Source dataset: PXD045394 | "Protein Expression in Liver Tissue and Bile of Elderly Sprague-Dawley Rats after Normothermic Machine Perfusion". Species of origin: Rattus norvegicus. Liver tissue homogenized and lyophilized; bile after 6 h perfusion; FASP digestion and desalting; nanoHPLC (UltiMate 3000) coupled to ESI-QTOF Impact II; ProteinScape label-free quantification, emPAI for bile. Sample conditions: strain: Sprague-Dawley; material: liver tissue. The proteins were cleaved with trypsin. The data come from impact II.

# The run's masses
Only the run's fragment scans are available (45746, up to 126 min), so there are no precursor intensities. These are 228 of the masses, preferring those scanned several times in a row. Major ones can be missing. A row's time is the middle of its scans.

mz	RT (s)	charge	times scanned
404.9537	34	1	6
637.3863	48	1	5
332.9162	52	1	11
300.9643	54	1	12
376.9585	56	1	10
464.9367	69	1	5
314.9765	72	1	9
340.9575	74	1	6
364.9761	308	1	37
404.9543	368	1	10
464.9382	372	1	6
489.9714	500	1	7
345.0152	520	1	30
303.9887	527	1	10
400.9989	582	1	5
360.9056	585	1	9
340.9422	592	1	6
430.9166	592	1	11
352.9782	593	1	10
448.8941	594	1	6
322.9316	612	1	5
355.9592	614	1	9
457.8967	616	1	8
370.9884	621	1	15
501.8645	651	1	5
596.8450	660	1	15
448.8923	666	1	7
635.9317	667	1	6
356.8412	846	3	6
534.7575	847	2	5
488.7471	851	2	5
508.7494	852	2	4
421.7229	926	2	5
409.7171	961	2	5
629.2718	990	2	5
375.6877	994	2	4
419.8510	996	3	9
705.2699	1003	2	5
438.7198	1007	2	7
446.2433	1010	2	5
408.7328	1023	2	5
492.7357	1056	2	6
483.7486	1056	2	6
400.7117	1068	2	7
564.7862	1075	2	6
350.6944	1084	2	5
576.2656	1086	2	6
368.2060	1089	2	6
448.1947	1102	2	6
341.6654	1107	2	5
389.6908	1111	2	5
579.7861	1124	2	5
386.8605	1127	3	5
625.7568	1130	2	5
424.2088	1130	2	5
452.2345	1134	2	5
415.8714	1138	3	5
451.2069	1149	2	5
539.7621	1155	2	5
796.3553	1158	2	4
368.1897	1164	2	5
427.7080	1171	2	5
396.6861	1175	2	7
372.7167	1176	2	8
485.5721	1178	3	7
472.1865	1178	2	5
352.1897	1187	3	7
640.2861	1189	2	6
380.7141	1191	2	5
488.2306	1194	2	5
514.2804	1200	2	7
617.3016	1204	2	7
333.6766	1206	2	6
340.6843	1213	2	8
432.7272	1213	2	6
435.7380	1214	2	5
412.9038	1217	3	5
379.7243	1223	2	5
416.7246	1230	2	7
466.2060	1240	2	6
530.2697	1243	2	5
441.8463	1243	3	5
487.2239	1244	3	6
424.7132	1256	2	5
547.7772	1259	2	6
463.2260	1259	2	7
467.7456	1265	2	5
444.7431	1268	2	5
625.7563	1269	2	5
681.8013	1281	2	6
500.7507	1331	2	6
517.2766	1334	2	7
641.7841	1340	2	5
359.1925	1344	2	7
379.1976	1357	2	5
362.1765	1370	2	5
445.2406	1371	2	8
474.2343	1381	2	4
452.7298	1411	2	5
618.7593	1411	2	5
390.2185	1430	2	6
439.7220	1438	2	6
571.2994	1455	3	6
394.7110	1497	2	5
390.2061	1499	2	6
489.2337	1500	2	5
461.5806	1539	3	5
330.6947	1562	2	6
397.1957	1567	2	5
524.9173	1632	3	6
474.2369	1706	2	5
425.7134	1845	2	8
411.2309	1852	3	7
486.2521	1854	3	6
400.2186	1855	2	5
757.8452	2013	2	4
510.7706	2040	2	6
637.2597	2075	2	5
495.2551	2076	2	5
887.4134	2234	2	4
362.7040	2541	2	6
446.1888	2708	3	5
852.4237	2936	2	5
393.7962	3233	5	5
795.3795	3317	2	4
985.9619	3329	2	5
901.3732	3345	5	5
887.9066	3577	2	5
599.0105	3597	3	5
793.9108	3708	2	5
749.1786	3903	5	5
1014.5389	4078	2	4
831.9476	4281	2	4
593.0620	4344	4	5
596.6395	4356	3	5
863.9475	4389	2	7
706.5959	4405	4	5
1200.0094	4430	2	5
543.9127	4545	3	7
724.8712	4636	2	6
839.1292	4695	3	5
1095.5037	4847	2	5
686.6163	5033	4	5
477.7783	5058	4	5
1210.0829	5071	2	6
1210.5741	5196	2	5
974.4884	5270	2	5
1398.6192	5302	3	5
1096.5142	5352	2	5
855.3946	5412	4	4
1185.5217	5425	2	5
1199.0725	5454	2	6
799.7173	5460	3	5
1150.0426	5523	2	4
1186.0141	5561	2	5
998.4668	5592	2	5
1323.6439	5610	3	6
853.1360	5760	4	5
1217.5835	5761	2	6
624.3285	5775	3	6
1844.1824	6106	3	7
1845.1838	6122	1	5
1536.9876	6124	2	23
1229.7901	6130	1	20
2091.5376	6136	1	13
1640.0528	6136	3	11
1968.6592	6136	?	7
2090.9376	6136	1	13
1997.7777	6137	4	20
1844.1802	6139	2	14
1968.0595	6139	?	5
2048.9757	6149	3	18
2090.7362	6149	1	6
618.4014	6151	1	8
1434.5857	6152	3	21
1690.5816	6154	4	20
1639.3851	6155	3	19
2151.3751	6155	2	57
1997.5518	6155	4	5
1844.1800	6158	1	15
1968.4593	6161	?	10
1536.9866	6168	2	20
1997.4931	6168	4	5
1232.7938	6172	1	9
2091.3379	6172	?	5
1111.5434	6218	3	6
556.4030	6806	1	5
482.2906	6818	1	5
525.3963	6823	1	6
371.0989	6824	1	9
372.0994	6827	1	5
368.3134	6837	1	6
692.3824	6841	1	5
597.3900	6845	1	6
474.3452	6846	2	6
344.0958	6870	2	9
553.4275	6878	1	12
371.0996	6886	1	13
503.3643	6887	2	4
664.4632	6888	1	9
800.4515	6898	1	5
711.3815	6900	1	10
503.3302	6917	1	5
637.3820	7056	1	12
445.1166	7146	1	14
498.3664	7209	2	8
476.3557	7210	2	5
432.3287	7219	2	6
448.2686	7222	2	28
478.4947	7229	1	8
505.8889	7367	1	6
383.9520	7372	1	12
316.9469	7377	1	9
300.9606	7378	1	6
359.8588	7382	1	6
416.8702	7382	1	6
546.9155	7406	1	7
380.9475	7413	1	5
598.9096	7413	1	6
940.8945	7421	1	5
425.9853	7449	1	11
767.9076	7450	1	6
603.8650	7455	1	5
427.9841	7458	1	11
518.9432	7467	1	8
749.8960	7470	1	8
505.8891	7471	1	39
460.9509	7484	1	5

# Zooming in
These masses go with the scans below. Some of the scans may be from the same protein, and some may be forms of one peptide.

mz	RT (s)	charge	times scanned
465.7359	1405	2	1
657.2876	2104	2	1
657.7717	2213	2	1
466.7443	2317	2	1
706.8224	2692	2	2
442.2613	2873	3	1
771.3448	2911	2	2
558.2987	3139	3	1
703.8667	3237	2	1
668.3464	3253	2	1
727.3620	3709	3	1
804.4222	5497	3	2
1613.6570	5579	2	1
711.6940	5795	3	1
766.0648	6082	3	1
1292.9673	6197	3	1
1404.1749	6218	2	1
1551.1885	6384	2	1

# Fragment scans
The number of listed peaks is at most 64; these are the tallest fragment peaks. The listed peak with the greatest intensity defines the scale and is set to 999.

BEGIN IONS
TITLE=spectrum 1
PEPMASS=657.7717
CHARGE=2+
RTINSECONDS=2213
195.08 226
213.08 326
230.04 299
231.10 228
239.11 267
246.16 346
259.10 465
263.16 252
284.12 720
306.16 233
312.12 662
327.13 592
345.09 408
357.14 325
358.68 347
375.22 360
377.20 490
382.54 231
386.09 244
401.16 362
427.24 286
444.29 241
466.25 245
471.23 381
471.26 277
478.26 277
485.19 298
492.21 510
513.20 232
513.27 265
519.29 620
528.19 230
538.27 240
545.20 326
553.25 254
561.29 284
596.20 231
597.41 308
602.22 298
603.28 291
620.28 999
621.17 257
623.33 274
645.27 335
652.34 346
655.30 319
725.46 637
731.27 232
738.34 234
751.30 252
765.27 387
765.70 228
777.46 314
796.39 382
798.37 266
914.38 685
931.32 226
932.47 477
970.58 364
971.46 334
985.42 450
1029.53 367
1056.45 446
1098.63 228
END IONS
Ranked matches:
1) EEAAYMQDMAR	secure, 99%
From: AarF domain containing kinase 5 (Adck5, G3V9I7)
Assignments:
231.10	a2
246.16	y2
259.10	b2
312.12	b3-H2O
377.20	y3
492.21	y4
620.28	y5
914.38	y7
985.42	y8
1056.45	y9

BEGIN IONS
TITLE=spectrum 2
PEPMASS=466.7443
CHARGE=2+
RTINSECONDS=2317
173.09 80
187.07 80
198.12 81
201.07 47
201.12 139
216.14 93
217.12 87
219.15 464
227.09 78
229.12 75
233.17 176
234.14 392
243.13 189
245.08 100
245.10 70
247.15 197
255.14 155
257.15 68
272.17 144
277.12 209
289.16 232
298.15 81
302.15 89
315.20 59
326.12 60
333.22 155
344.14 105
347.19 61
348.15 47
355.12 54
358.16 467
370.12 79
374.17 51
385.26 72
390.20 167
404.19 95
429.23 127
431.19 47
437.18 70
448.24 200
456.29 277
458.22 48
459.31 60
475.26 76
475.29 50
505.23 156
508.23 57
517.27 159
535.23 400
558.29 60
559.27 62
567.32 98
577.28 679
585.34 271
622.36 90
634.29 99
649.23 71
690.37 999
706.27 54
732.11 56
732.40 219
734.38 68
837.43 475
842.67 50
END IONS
Ranked matches:
1) EAFEAIPR	probable, 85%
From: T-complex protein 1 subunit theta (Cct8, D4ACB8)
Assignments:
255.14	y2-NH3
272.17	y2
348.15	b3
385.26	y3
456.29	y4
567.32	y5-H2O
585.34	y5
732.40	y6

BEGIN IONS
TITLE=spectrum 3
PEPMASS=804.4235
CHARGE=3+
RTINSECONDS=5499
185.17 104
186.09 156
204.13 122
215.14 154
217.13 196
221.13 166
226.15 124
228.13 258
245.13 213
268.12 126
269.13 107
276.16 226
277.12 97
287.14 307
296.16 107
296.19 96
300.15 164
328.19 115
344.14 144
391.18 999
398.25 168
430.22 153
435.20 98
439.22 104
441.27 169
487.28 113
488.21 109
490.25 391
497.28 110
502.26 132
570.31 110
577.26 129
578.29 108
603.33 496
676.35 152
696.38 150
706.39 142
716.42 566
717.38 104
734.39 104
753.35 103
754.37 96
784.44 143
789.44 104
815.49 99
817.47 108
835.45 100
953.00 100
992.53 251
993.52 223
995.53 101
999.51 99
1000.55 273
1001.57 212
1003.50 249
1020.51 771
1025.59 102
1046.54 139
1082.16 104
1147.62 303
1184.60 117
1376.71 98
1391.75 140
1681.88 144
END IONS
Ranked matches:
1) ANTFYRPGLPFFGQVLLVDEK	secure, 99%
From: Alpha-1-macroglobulin (A1m, Q63041)
Assignments:
186.09	b2
228.13	QV internal
245.13	PF internal
269.13	b3-H2O
276.16	y2
287.14	b3
344.14	VDE internal
391.18	y3
441.27	LLVD internal
490.25	y4
502.26	b9-NH3^2+
603.33	y5
676.35	PFFGQV internal
696.38	y12^2+
716.42	y6
815.49	y7
953.00	b17-NH3^2+
992.53	a9
1000.55	y9
1003.50	b9-NH3
1020.51	b9
1147.62	y10
1391.75	y12

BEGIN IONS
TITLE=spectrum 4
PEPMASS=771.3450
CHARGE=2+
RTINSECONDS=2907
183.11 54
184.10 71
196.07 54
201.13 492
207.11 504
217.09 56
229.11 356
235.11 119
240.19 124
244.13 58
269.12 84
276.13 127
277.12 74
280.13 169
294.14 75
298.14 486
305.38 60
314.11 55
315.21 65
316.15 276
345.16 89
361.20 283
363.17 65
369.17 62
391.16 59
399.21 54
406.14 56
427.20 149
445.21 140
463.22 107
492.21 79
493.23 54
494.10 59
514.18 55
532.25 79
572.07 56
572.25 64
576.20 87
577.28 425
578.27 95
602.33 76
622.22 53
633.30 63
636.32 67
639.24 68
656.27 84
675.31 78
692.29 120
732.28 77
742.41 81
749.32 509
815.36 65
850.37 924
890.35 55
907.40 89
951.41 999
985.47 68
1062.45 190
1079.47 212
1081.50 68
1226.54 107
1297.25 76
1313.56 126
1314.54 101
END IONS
Ranked matches:
1) EVSFQTTGDSEWR	secure, 99%
From: Complement component 1 Q subcomponent-binding protein, mitochondrial (C1qbp, O35796)
Assignments:
201.13	a2
207.11	SF-CO internal
229.11	b2
235.11	SF internal
276.13	FQ internal
298.14	b3-H2O
316.15	b3
361.20	y2
445.21	b4-H2O
463.22	b4
577.28	y4
692.29	y5
732.28	y6-NH3
749.32	y6
850.37	y7
951.41	y8
1062.45	y9-NH3
1079.47	y9
1226.54	y10
1313.56	y11

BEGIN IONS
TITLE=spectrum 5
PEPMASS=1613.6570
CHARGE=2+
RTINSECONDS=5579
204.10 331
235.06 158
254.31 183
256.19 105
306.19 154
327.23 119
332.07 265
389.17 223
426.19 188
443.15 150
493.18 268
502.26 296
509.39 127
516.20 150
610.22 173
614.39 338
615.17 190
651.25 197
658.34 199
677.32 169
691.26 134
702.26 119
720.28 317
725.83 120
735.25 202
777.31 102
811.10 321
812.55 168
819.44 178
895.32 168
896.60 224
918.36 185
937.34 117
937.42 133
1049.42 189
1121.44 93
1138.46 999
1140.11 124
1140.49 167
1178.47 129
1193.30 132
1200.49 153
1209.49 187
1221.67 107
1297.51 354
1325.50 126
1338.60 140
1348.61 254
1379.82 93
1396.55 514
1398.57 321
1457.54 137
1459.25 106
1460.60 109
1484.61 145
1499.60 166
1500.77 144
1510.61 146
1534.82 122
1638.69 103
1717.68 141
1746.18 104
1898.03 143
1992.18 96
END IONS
Ranked matches:
1) VYDYYETDEFAIEEYSAPFSSDSEQGNA	probable, 90%
From: Alpha-1-macroglobulin (A1m, Q63041)
Assignments:
204.10	y2
389.17	y4
702.26	y7-H2O
720.28	y7
1049.42	b8
1121.44	y11-NH3
1138.46	y11
1178.47	b9
1209.49	y12
1325.50	b10
1396.55	b11
1638.69	b13
1717.68	y16

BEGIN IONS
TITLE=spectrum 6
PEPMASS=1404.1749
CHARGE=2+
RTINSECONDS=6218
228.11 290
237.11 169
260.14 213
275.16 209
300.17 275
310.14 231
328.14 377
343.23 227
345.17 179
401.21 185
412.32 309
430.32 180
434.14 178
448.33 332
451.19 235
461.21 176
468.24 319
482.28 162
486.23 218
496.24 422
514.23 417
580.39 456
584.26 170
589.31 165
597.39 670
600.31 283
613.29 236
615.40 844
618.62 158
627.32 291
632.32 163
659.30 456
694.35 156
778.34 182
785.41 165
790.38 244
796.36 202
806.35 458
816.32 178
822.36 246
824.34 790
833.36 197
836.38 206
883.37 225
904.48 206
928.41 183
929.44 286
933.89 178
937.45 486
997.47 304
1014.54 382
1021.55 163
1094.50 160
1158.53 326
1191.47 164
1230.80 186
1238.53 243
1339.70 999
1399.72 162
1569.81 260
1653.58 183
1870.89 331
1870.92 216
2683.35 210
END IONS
Ranked matches:
1) YFPETWIWDMVPLDLSGDGELPVK	uncertain, 60%
From: Alpha-1-macroglobulin (A1m, Q63041), if the peptide is right
Assignments:
343.23	y3
785.41	y15^2+
806.35	b6-H2O
1014.54	y10
1238.53	b9
1339.70	y13
1569.81	y15
1870.92	y17

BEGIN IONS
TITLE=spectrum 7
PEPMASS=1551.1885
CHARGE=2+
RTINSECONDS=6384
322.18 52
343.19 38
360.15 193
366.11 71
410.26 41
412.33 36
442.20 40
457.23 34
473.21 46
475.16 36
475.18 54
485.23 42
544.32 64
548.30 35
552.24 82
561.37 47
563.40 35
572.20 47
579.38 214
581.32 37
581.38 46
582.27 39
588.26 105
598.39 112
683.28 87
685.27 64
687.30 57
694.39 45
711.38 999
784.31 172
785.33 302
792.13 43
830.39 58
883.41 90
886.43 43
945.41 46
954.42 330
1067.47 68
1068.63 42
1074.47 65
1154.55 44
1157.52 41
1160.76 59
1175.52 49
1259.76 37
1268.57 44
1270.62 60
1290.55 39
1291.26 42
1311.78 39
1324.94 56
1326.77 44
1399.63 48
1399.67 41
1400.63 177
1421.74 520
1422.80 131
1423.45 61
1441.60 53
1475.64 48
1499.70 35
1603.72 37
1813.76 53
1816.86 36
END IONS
Ranked matches:
1) MDLIDLEDETIDAEVMNSLAVTMDDFR	secure, 99%
From: Transitional endoplasmic reticulum ATPase (Vcp, P46462)
Assignments:
322.18	y2
360.15	b3
457.23	DLID internal
552.24	y4
588.26	b5
683.28	y5
830.39	b7
883.41	y7
945.41	b8
954.42	y8
1074.47	b9
1154.55	y10
1157.52	b10-H2O
1175.52	b10
1268.57	y11
1399.63	y12
1603.72	b14

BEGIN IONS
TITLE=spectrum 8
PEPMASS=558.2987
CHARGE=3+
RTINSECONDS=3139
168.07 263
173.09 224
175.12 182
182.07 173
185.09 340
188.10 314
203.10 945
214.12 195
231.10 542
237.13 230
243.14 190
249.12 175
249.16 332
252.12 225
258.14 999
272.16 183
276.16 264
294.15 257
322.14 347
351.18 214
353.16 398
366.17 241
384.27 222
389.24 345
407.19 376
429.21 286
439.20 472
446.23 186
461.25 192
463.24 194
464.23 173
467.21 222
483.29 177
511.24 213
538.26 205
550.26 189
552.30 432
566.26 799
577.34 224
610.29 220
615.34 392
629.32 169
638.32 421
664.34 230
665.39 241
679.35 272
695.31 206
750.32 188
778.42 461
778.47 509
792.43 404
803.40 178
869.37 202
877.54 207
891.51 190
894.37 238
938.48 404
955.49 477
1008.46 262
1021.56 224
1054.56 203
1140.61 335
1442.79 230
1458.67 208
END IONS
Ranked matches:
1) TEVNTNHVLIYIEK	secure, 99%
From: Alpha-1-macroglobulin (A1m, Q63041)
Assignments:
203.10	a2
231.10	b2
258.14	y2-H2O
276.16	y2
353.16	TNH internal
389.24	y3
429.21	VNTN internal
439.20	b8-H2O^2+
552.30	y4
615.34	y10^2+
665.39	y5
778.47	y6
877.54	y7
1442.79	y12

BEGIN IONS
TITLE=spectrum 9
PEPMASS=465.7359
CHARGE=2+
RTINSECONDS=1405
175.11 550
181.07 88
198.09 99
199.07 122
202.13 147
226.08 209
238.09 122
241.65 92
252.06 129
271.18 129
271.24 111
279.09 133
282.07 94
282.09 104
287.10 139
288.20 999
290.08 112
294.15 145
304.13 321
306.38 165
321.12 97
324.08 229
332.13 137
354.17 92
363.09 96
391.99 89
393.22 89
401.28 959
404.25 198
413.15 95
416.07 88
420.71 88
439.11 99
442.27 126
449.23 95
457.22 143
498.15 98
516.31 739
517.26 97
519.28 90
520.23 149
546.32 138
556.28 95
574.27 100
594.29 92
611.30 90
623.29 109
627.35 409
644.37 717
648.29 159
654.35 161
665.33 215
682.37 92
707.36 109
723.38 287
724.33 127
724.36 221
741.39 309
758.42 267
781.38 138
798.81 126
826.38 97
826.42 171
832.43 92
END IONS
Ranked matches:
1) DGNQDLIR	secure, 99%
From: Isocitrate dehydrogenase [NADP], mitochondrial (Idh2, P56574)
Assignments:
271.18	y2-NH3
287.10	b3
288.20	y2
401.28	y3
457.22	precursor-NH3^2+
516.31	y4
627.35	y5-NH3
644.37	y5
741.39	y6-NH3
758.42	y6

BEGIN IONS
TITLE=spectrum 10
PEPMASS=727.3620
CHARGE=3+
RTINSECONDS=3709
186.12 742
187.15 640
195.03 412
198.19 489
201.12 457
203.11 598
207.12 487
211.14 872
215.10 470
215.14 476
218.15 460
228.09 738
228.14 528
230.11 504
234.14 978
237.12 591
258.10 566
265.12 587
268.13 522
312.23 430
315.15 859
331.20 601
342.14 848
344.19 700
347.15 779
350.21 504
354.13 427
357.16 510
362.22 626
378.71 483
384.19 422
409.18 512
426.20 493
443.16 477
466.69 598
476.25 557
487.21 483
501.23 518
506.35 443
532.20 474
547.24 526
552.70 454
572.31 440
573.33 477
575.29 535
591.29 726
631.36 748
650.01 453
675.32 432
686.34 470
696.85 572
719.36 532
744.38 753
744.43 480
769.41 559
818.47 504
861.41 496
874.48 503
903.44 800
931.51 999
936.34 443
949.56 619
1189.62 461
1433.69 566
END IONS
Ranked matches: unidentified

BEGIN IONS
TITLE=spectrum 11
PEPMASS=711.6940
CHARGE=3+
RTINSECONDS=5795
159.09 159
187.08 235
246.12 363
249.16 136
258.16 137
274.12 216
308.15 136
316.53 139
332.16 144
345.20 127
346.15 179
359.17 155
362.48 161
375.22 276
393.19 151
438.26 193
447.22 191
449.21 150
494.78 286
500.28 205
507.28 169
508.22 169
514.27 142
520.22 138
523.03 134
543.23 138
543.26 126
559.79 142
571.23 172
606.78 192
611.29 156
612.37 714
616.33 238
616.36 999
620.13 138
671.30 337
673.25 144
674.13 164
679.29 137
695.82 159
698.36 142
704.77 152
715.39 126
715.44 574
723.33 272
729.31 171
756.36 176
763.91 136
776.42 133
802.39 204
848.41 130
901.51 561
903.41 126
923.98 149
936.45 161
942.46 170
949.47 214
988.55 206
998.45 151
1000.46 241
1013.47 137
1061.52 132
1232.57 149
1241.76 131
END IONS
Ranked matches:
1) VELMHPSFGFSWVLQDLK	uncertain, 45%
From: AarF domain containing kinase 5 (Adck5, G3V9I7), if the peptide is right
Assignments:
375.22	y3
494.78	y8^2+
559.79	y9-NH3^2+
616.36	y5
715.44	y6
901.51	y7
988.55	y8
1232.57	b11

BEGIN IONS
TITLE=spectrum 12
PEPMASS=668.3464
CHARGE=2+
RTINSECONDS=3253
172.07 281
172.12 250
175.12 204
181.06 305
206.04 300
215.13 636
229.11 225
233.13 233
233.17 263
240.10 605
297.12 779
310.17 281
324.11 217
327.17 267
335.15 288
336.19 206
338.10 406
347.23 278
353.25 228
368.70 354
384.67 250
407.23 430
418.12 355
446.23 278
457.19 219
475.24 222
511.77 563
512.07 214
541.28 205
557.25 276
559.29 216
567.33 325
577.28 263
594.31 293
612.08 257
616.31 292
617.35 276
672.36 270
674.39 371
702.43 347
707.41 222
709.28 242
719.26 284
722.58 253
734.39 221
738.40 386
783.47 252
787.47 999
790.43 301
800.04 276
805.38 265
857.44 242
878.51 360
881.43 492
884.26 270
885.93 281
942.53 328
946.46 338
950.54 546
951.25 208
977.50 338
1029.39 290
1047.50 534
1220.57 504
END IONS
Ranked matches:
1) EQGAYLGPLPYK	probable, 85%
From: Alpha-1-macroglobulin (A1m, Q63041)
Assignments:
240.10	b2-H2O
297.12	b3-H2O
310.17	y2
407.23	y3
674.39	y6
787.47	y7
950.54	y8

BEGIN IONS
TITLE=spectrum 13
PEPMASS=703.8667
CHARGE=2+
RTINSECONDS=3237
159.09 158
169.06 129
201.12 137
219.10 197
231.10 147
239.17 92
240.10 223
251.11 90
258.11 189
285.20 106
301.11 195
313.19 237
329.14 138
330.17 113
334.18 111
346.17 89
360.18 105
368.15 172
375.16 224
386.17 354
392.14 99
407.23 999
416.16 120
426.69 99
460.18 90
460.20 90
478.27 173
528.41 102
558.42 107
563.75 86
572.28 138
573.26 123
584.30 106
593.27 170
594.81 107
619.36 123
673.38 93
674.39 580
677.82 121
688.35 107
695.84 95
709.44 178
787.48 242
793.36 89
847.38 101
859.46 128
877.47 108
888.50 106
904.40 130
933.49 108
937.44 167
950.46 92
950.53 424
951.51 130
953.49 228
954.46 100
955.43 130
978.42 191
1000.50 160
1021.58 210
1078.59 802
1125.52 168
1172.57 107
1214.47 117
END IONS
Compared with scan 12, the neutral mass is about 71.04 Da heavier. The peaks in common include scan 12's y3, y6, y7 and y8.
Ranked matches:
1) AEQGAYLGPLPYK	secure, 99%
From: Alpha-1-macroglobulin (A1m, Q63041)
Assignments:
329.14	b3
368.15	b4-H2O
386.17	b4
407.23	y3
674.39	y6
787.48	y7
950.53	y8
1000.50	b10
1021.58	y9
1078.59	y10

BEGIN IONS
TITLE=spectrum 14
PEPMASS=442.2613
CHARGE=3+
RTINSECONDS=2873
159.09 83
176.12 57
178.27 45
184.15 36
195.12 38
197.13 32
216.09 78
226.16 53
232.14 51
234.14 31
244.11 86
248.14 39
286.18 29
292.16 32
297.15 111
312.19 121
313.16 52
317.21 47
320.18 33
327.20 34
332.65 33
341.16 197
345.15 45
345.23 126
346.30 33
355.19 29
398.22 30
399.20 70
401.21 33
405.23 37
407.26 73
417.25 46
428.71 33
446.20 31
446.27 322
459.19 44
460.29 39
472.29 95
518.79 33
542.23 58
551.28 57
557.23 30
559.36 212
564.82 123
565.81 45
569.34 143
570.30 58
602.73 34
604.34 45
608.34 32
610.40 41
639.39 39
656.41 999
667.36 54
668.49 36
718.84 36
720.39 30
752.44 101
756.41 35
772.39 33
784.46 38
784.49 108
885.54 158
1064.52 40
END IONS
Ranked matches:
1) VPGWTKPITIGR	secure, 99%
From: Isocitrate dehydrogenase [NADP], mitochondrial (Idh2, P56574)
Assignments:
159.09	immonium W
197.13	b2
226.16	a3
232.14	y2
327.20	TKP internal
345.15	GWT internal
345.23	y3
446.27	y4
559.36	y5
564.82	y10^2+
570.30	PGWTK internal
604.34	y11-H2O^2+
639.39	y6-NH3
656.41	y6
784.49	y7
885.54	y8

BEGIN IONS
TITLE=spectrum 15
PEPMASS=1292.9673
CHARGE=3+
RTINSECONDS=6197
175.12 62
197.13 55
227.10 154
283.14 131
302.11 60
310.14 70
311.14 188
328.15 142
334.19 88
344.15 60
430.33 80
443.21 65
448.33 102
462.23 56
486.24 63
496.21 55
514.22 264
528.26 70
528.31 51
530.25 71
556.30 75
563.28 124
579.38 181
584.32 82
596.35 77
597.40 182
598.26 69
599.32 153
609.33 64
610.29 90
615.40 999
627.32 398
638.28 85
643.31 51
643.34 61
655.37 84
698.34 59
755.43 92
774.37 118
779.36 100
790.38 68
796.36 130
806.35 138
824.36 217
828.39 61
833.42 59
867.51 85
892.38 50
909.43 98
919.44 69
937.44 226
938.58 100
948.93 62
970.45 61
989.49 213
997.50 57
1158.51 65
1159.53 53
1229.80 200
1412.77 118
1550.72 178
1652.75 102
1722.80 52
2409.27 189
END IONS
Ranked matches:
1) YFPETWIWDMVPLDLSGDGELPVKVPDTITEWK	probable, 90%
From: Alpha-1-macroglobulin (A1m, Q63041)
Assignments:
283.14	a2
311.14	b2
328.15	PET internal
462.23	y3
486.24	y8-H2O^2+
514.22	PETW internal
528.26	PDTIT internal
563.28	y4
638.28	b5
796.36	a6
806.35	b6-H2O
824.36	b6
919.44	b7-H2O
937.44	b7
989.49	y8
1412.77	y12
2409.27	y22

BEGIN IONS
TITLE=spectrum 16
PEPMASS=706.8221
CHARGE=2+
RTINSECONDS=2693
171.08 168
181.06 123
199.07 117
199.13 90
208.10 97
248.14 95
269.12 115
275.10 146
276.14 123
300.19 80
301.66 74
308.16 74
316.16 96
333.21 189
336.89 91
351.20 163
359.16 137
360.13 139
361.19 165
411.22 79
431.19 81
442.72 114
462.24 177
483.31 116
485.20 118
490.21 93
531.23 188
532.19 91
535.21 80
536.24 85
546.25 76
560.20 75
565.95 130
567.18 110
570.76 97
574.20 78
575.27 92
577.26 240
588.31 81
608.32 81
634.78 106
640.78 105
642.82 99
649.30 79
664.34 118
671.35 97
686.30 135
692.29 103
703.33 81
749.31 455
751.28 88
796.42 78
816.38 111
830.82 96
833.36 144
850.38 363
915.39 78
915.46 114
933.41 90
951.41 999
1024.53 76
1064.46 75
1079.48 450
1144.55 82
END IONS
Relative to scan 4, this peptide measures about 129.05 Da lighter. Recurring here: that scan's y2, y5, y6, y7, y8 and y9.
Ranked matches:
1) VSFQTTGDSEWR	secure, 99%
From: Complement component 1 Q subcomponent-binding protein, mitochondrial (C1qbp, O35796)
Assignments:
361.19	y2
462.24	b4
531.23	y9-H2O^2+
546.25	b5-NH3
577.26	y4
664.34	b6
692.29	y5
749.31	y6
850.38	y7
933.41	y8-H2O
951.41	y8
1079.48	y9

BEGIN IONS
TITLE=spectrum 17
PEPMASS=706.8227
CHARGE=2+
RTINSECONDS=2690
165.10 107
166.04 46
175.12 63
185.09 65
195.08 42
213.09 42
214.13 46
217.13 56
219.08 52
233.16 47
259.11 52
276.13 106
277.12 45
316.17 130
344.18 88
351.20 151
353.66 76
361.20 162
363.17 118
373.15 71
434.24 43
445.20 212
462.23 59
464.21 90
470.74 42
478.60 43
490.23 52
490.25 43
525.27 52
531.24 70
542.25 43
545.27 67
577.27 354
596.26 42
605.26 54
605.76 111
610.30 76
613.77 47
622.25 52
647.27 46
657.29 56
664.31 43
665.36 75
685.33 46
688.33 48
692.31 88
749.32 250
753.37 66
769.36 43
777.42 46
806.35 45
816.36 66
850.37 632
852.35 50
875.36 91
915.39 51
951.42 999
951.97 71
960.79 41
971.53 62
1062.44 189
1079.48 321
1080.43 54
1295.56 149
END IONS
Same precursor as scan 16 and at about the same time. Recurring here: scan 16's b4, y2, y4, y5, y6, y7, y8 and y9.
Ranked matches:
1) VSFQTTGDSEWR	secure, 99%
From: Complement component 1 Q subcomponent-binding protein, mitochondrial (C1qbp, O35796)
Assignments:
175.12	y1
316.17	b3-H2O
344.18	y2-NH3
361.20	y2
363.17	SFQ internal
434.24	a4
462.23	b4
464.21	SFQT internal
531.24	y9-H2O^2+
545.27	b5-H2O
577.27	y4
605.26	y10-NH3^2+
613.77	y10^2+
657.29	y11^2+
692.31	y5
749.32	y6
850.37	y7
951.42	y8
1062.44	y9-NH3
1079.48	y9
1295.56	y11-H2O

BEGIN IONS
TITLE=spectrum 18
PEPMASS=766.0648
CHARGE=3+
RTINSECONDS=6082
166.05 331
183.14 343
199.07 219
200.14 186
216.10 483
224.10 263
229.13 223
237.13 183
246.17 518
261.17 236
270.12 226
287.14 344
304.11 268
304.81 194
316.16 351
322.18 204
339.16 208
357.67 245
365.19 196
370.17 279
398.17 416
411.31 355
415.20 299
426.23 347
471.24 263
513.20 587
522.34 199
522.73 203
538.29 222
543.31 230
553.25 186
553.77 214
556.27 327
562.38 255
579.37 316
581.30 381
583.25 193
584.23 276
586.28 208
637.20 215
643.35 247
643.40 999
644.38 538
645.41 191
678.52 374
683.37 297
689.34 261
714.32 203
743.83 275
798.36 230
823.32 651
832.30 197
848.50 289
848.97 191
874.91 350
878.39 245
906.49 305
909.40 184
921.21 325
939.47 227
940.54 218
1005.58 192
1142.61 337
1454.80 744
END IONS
Ranked matches:
1) QSAQDALQQLAHVLSLMESVK	probable, 90%
From: Perilipin (Plin3, A0A8I6A147)
Assignments:
199.07	b2-NH3
216.10	b2
287.14	b3
398.17	b4-NH3
513.20	b5-NH3
583.25	b6-H2O
584.23	b6-NH3
906.49	y8
1005.58	y9
1142.61	y10
1454.80	y13

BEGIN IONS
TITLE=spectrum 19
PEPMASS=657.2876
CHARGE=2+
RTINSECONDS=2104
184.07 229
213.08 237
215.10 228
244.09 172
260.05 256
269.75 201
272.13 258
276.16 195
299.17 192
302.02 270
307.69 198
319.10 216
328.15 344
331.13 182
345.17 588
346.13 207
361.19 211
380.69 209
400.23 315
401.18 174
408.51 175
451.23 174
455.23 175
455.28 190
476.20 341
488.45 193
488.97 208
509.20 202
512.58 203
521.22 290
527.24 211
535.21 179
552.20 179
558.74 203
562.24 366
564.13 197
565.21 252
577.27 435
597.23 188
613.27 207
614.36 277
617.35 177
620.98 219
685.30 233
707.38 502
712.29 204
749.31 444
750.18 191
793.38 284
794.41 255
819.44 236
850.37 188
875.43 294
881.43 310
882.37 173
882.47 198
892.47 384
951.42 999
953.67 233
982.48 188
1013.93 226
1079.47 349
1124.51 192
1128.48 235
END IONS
Against scan 16, this peptide measures about 99.07 Da lighter. The peaks in common include scan 16's y2, y4, y6, y7, y8 and y9.
Ranked matches:
1) SFQTTGDSEWR	secure, 99%
From: Complement component 1 Q subcomponent-binding protein, mitochondrial (C1qbp, O35796)
Assignments:
346.13	b3-NH3
361.19	y2
476.20	y8^2+
577.27	y4
749.31	y6
850.37	y7
951.42	y8
1079.47	y9

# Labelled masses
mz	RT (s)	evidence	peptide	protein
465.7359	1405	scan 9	DGNQDLIR	Idh2
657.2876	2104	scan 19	SFQTTGDSEWR	C1qbp
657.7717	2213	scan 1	EEAAYMQDMAR	Adck5
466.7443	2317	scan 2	EAFEAIPR	Cct8
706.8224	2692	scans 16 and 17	VSFQTTGDSEWR	C1qbp
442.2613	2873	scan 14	VPGWTKPITIGR	Idh2
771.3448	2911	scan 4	EVSFQTTGDSEWR	C1qbp
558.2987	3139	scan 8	TEVNTNHVLIYIEK	A1m
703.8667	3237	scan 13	AEQGAYLGPLPYK	A1m
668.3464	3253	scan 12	EQGAYLGPLPYK	A1m
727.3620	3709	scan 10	not assigned	-
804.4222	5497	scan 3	ANTFYRPGLPFFGQVLLVDEK	A1m
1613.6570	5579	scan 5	VYDYYETDEFAIEEYSAPFSSDSEQGNA	A1m
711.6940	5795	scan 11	VELMHPSFGFSWVLQDLK (only a guess)	Adck5, if the peptide is right
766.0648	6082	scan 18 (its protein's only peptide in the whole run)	QSAQDALQQLAHVLSLMESVK	Plin3 (rests on one peptide)
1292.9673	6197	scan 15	YFPETWIWDMVPLDLSGDGELPVKVPDTITEWK	A1m
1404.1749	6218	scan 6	YFPETWIWDMVPLDLSGDGELPVK (uncertain)	A1m, if the peptide is right
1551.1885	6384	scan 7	MDLIDLEDETIDAEVMNSLAVTMDDFR	Vcp

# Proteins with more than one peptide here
- Scans 3, 5, 8, 12, 13 and 15: 6 peptides of Alpha-1-macroglobulin (A1m, Q63041). These scans cover residues 354-374, 625-637, 748-780, 1432-1445 and 1473-1500 of its 1500 residues. Scan 6 may belong here too.
- Scans 4, 16, 17 and 19: 3 peptides of Complement component 1 Q subcomponent-binding protein, mitochondrial (C1qbp, O35796). These scans cover residues 205-217 of its 279 residues.
- Scans 9 and 14: 2 peptides of Isocitrate dehydrogenase [NADP], mitochondrial (Idh2, P56574). These scans cover residues 161-172 and 386-393 of its 452 residues.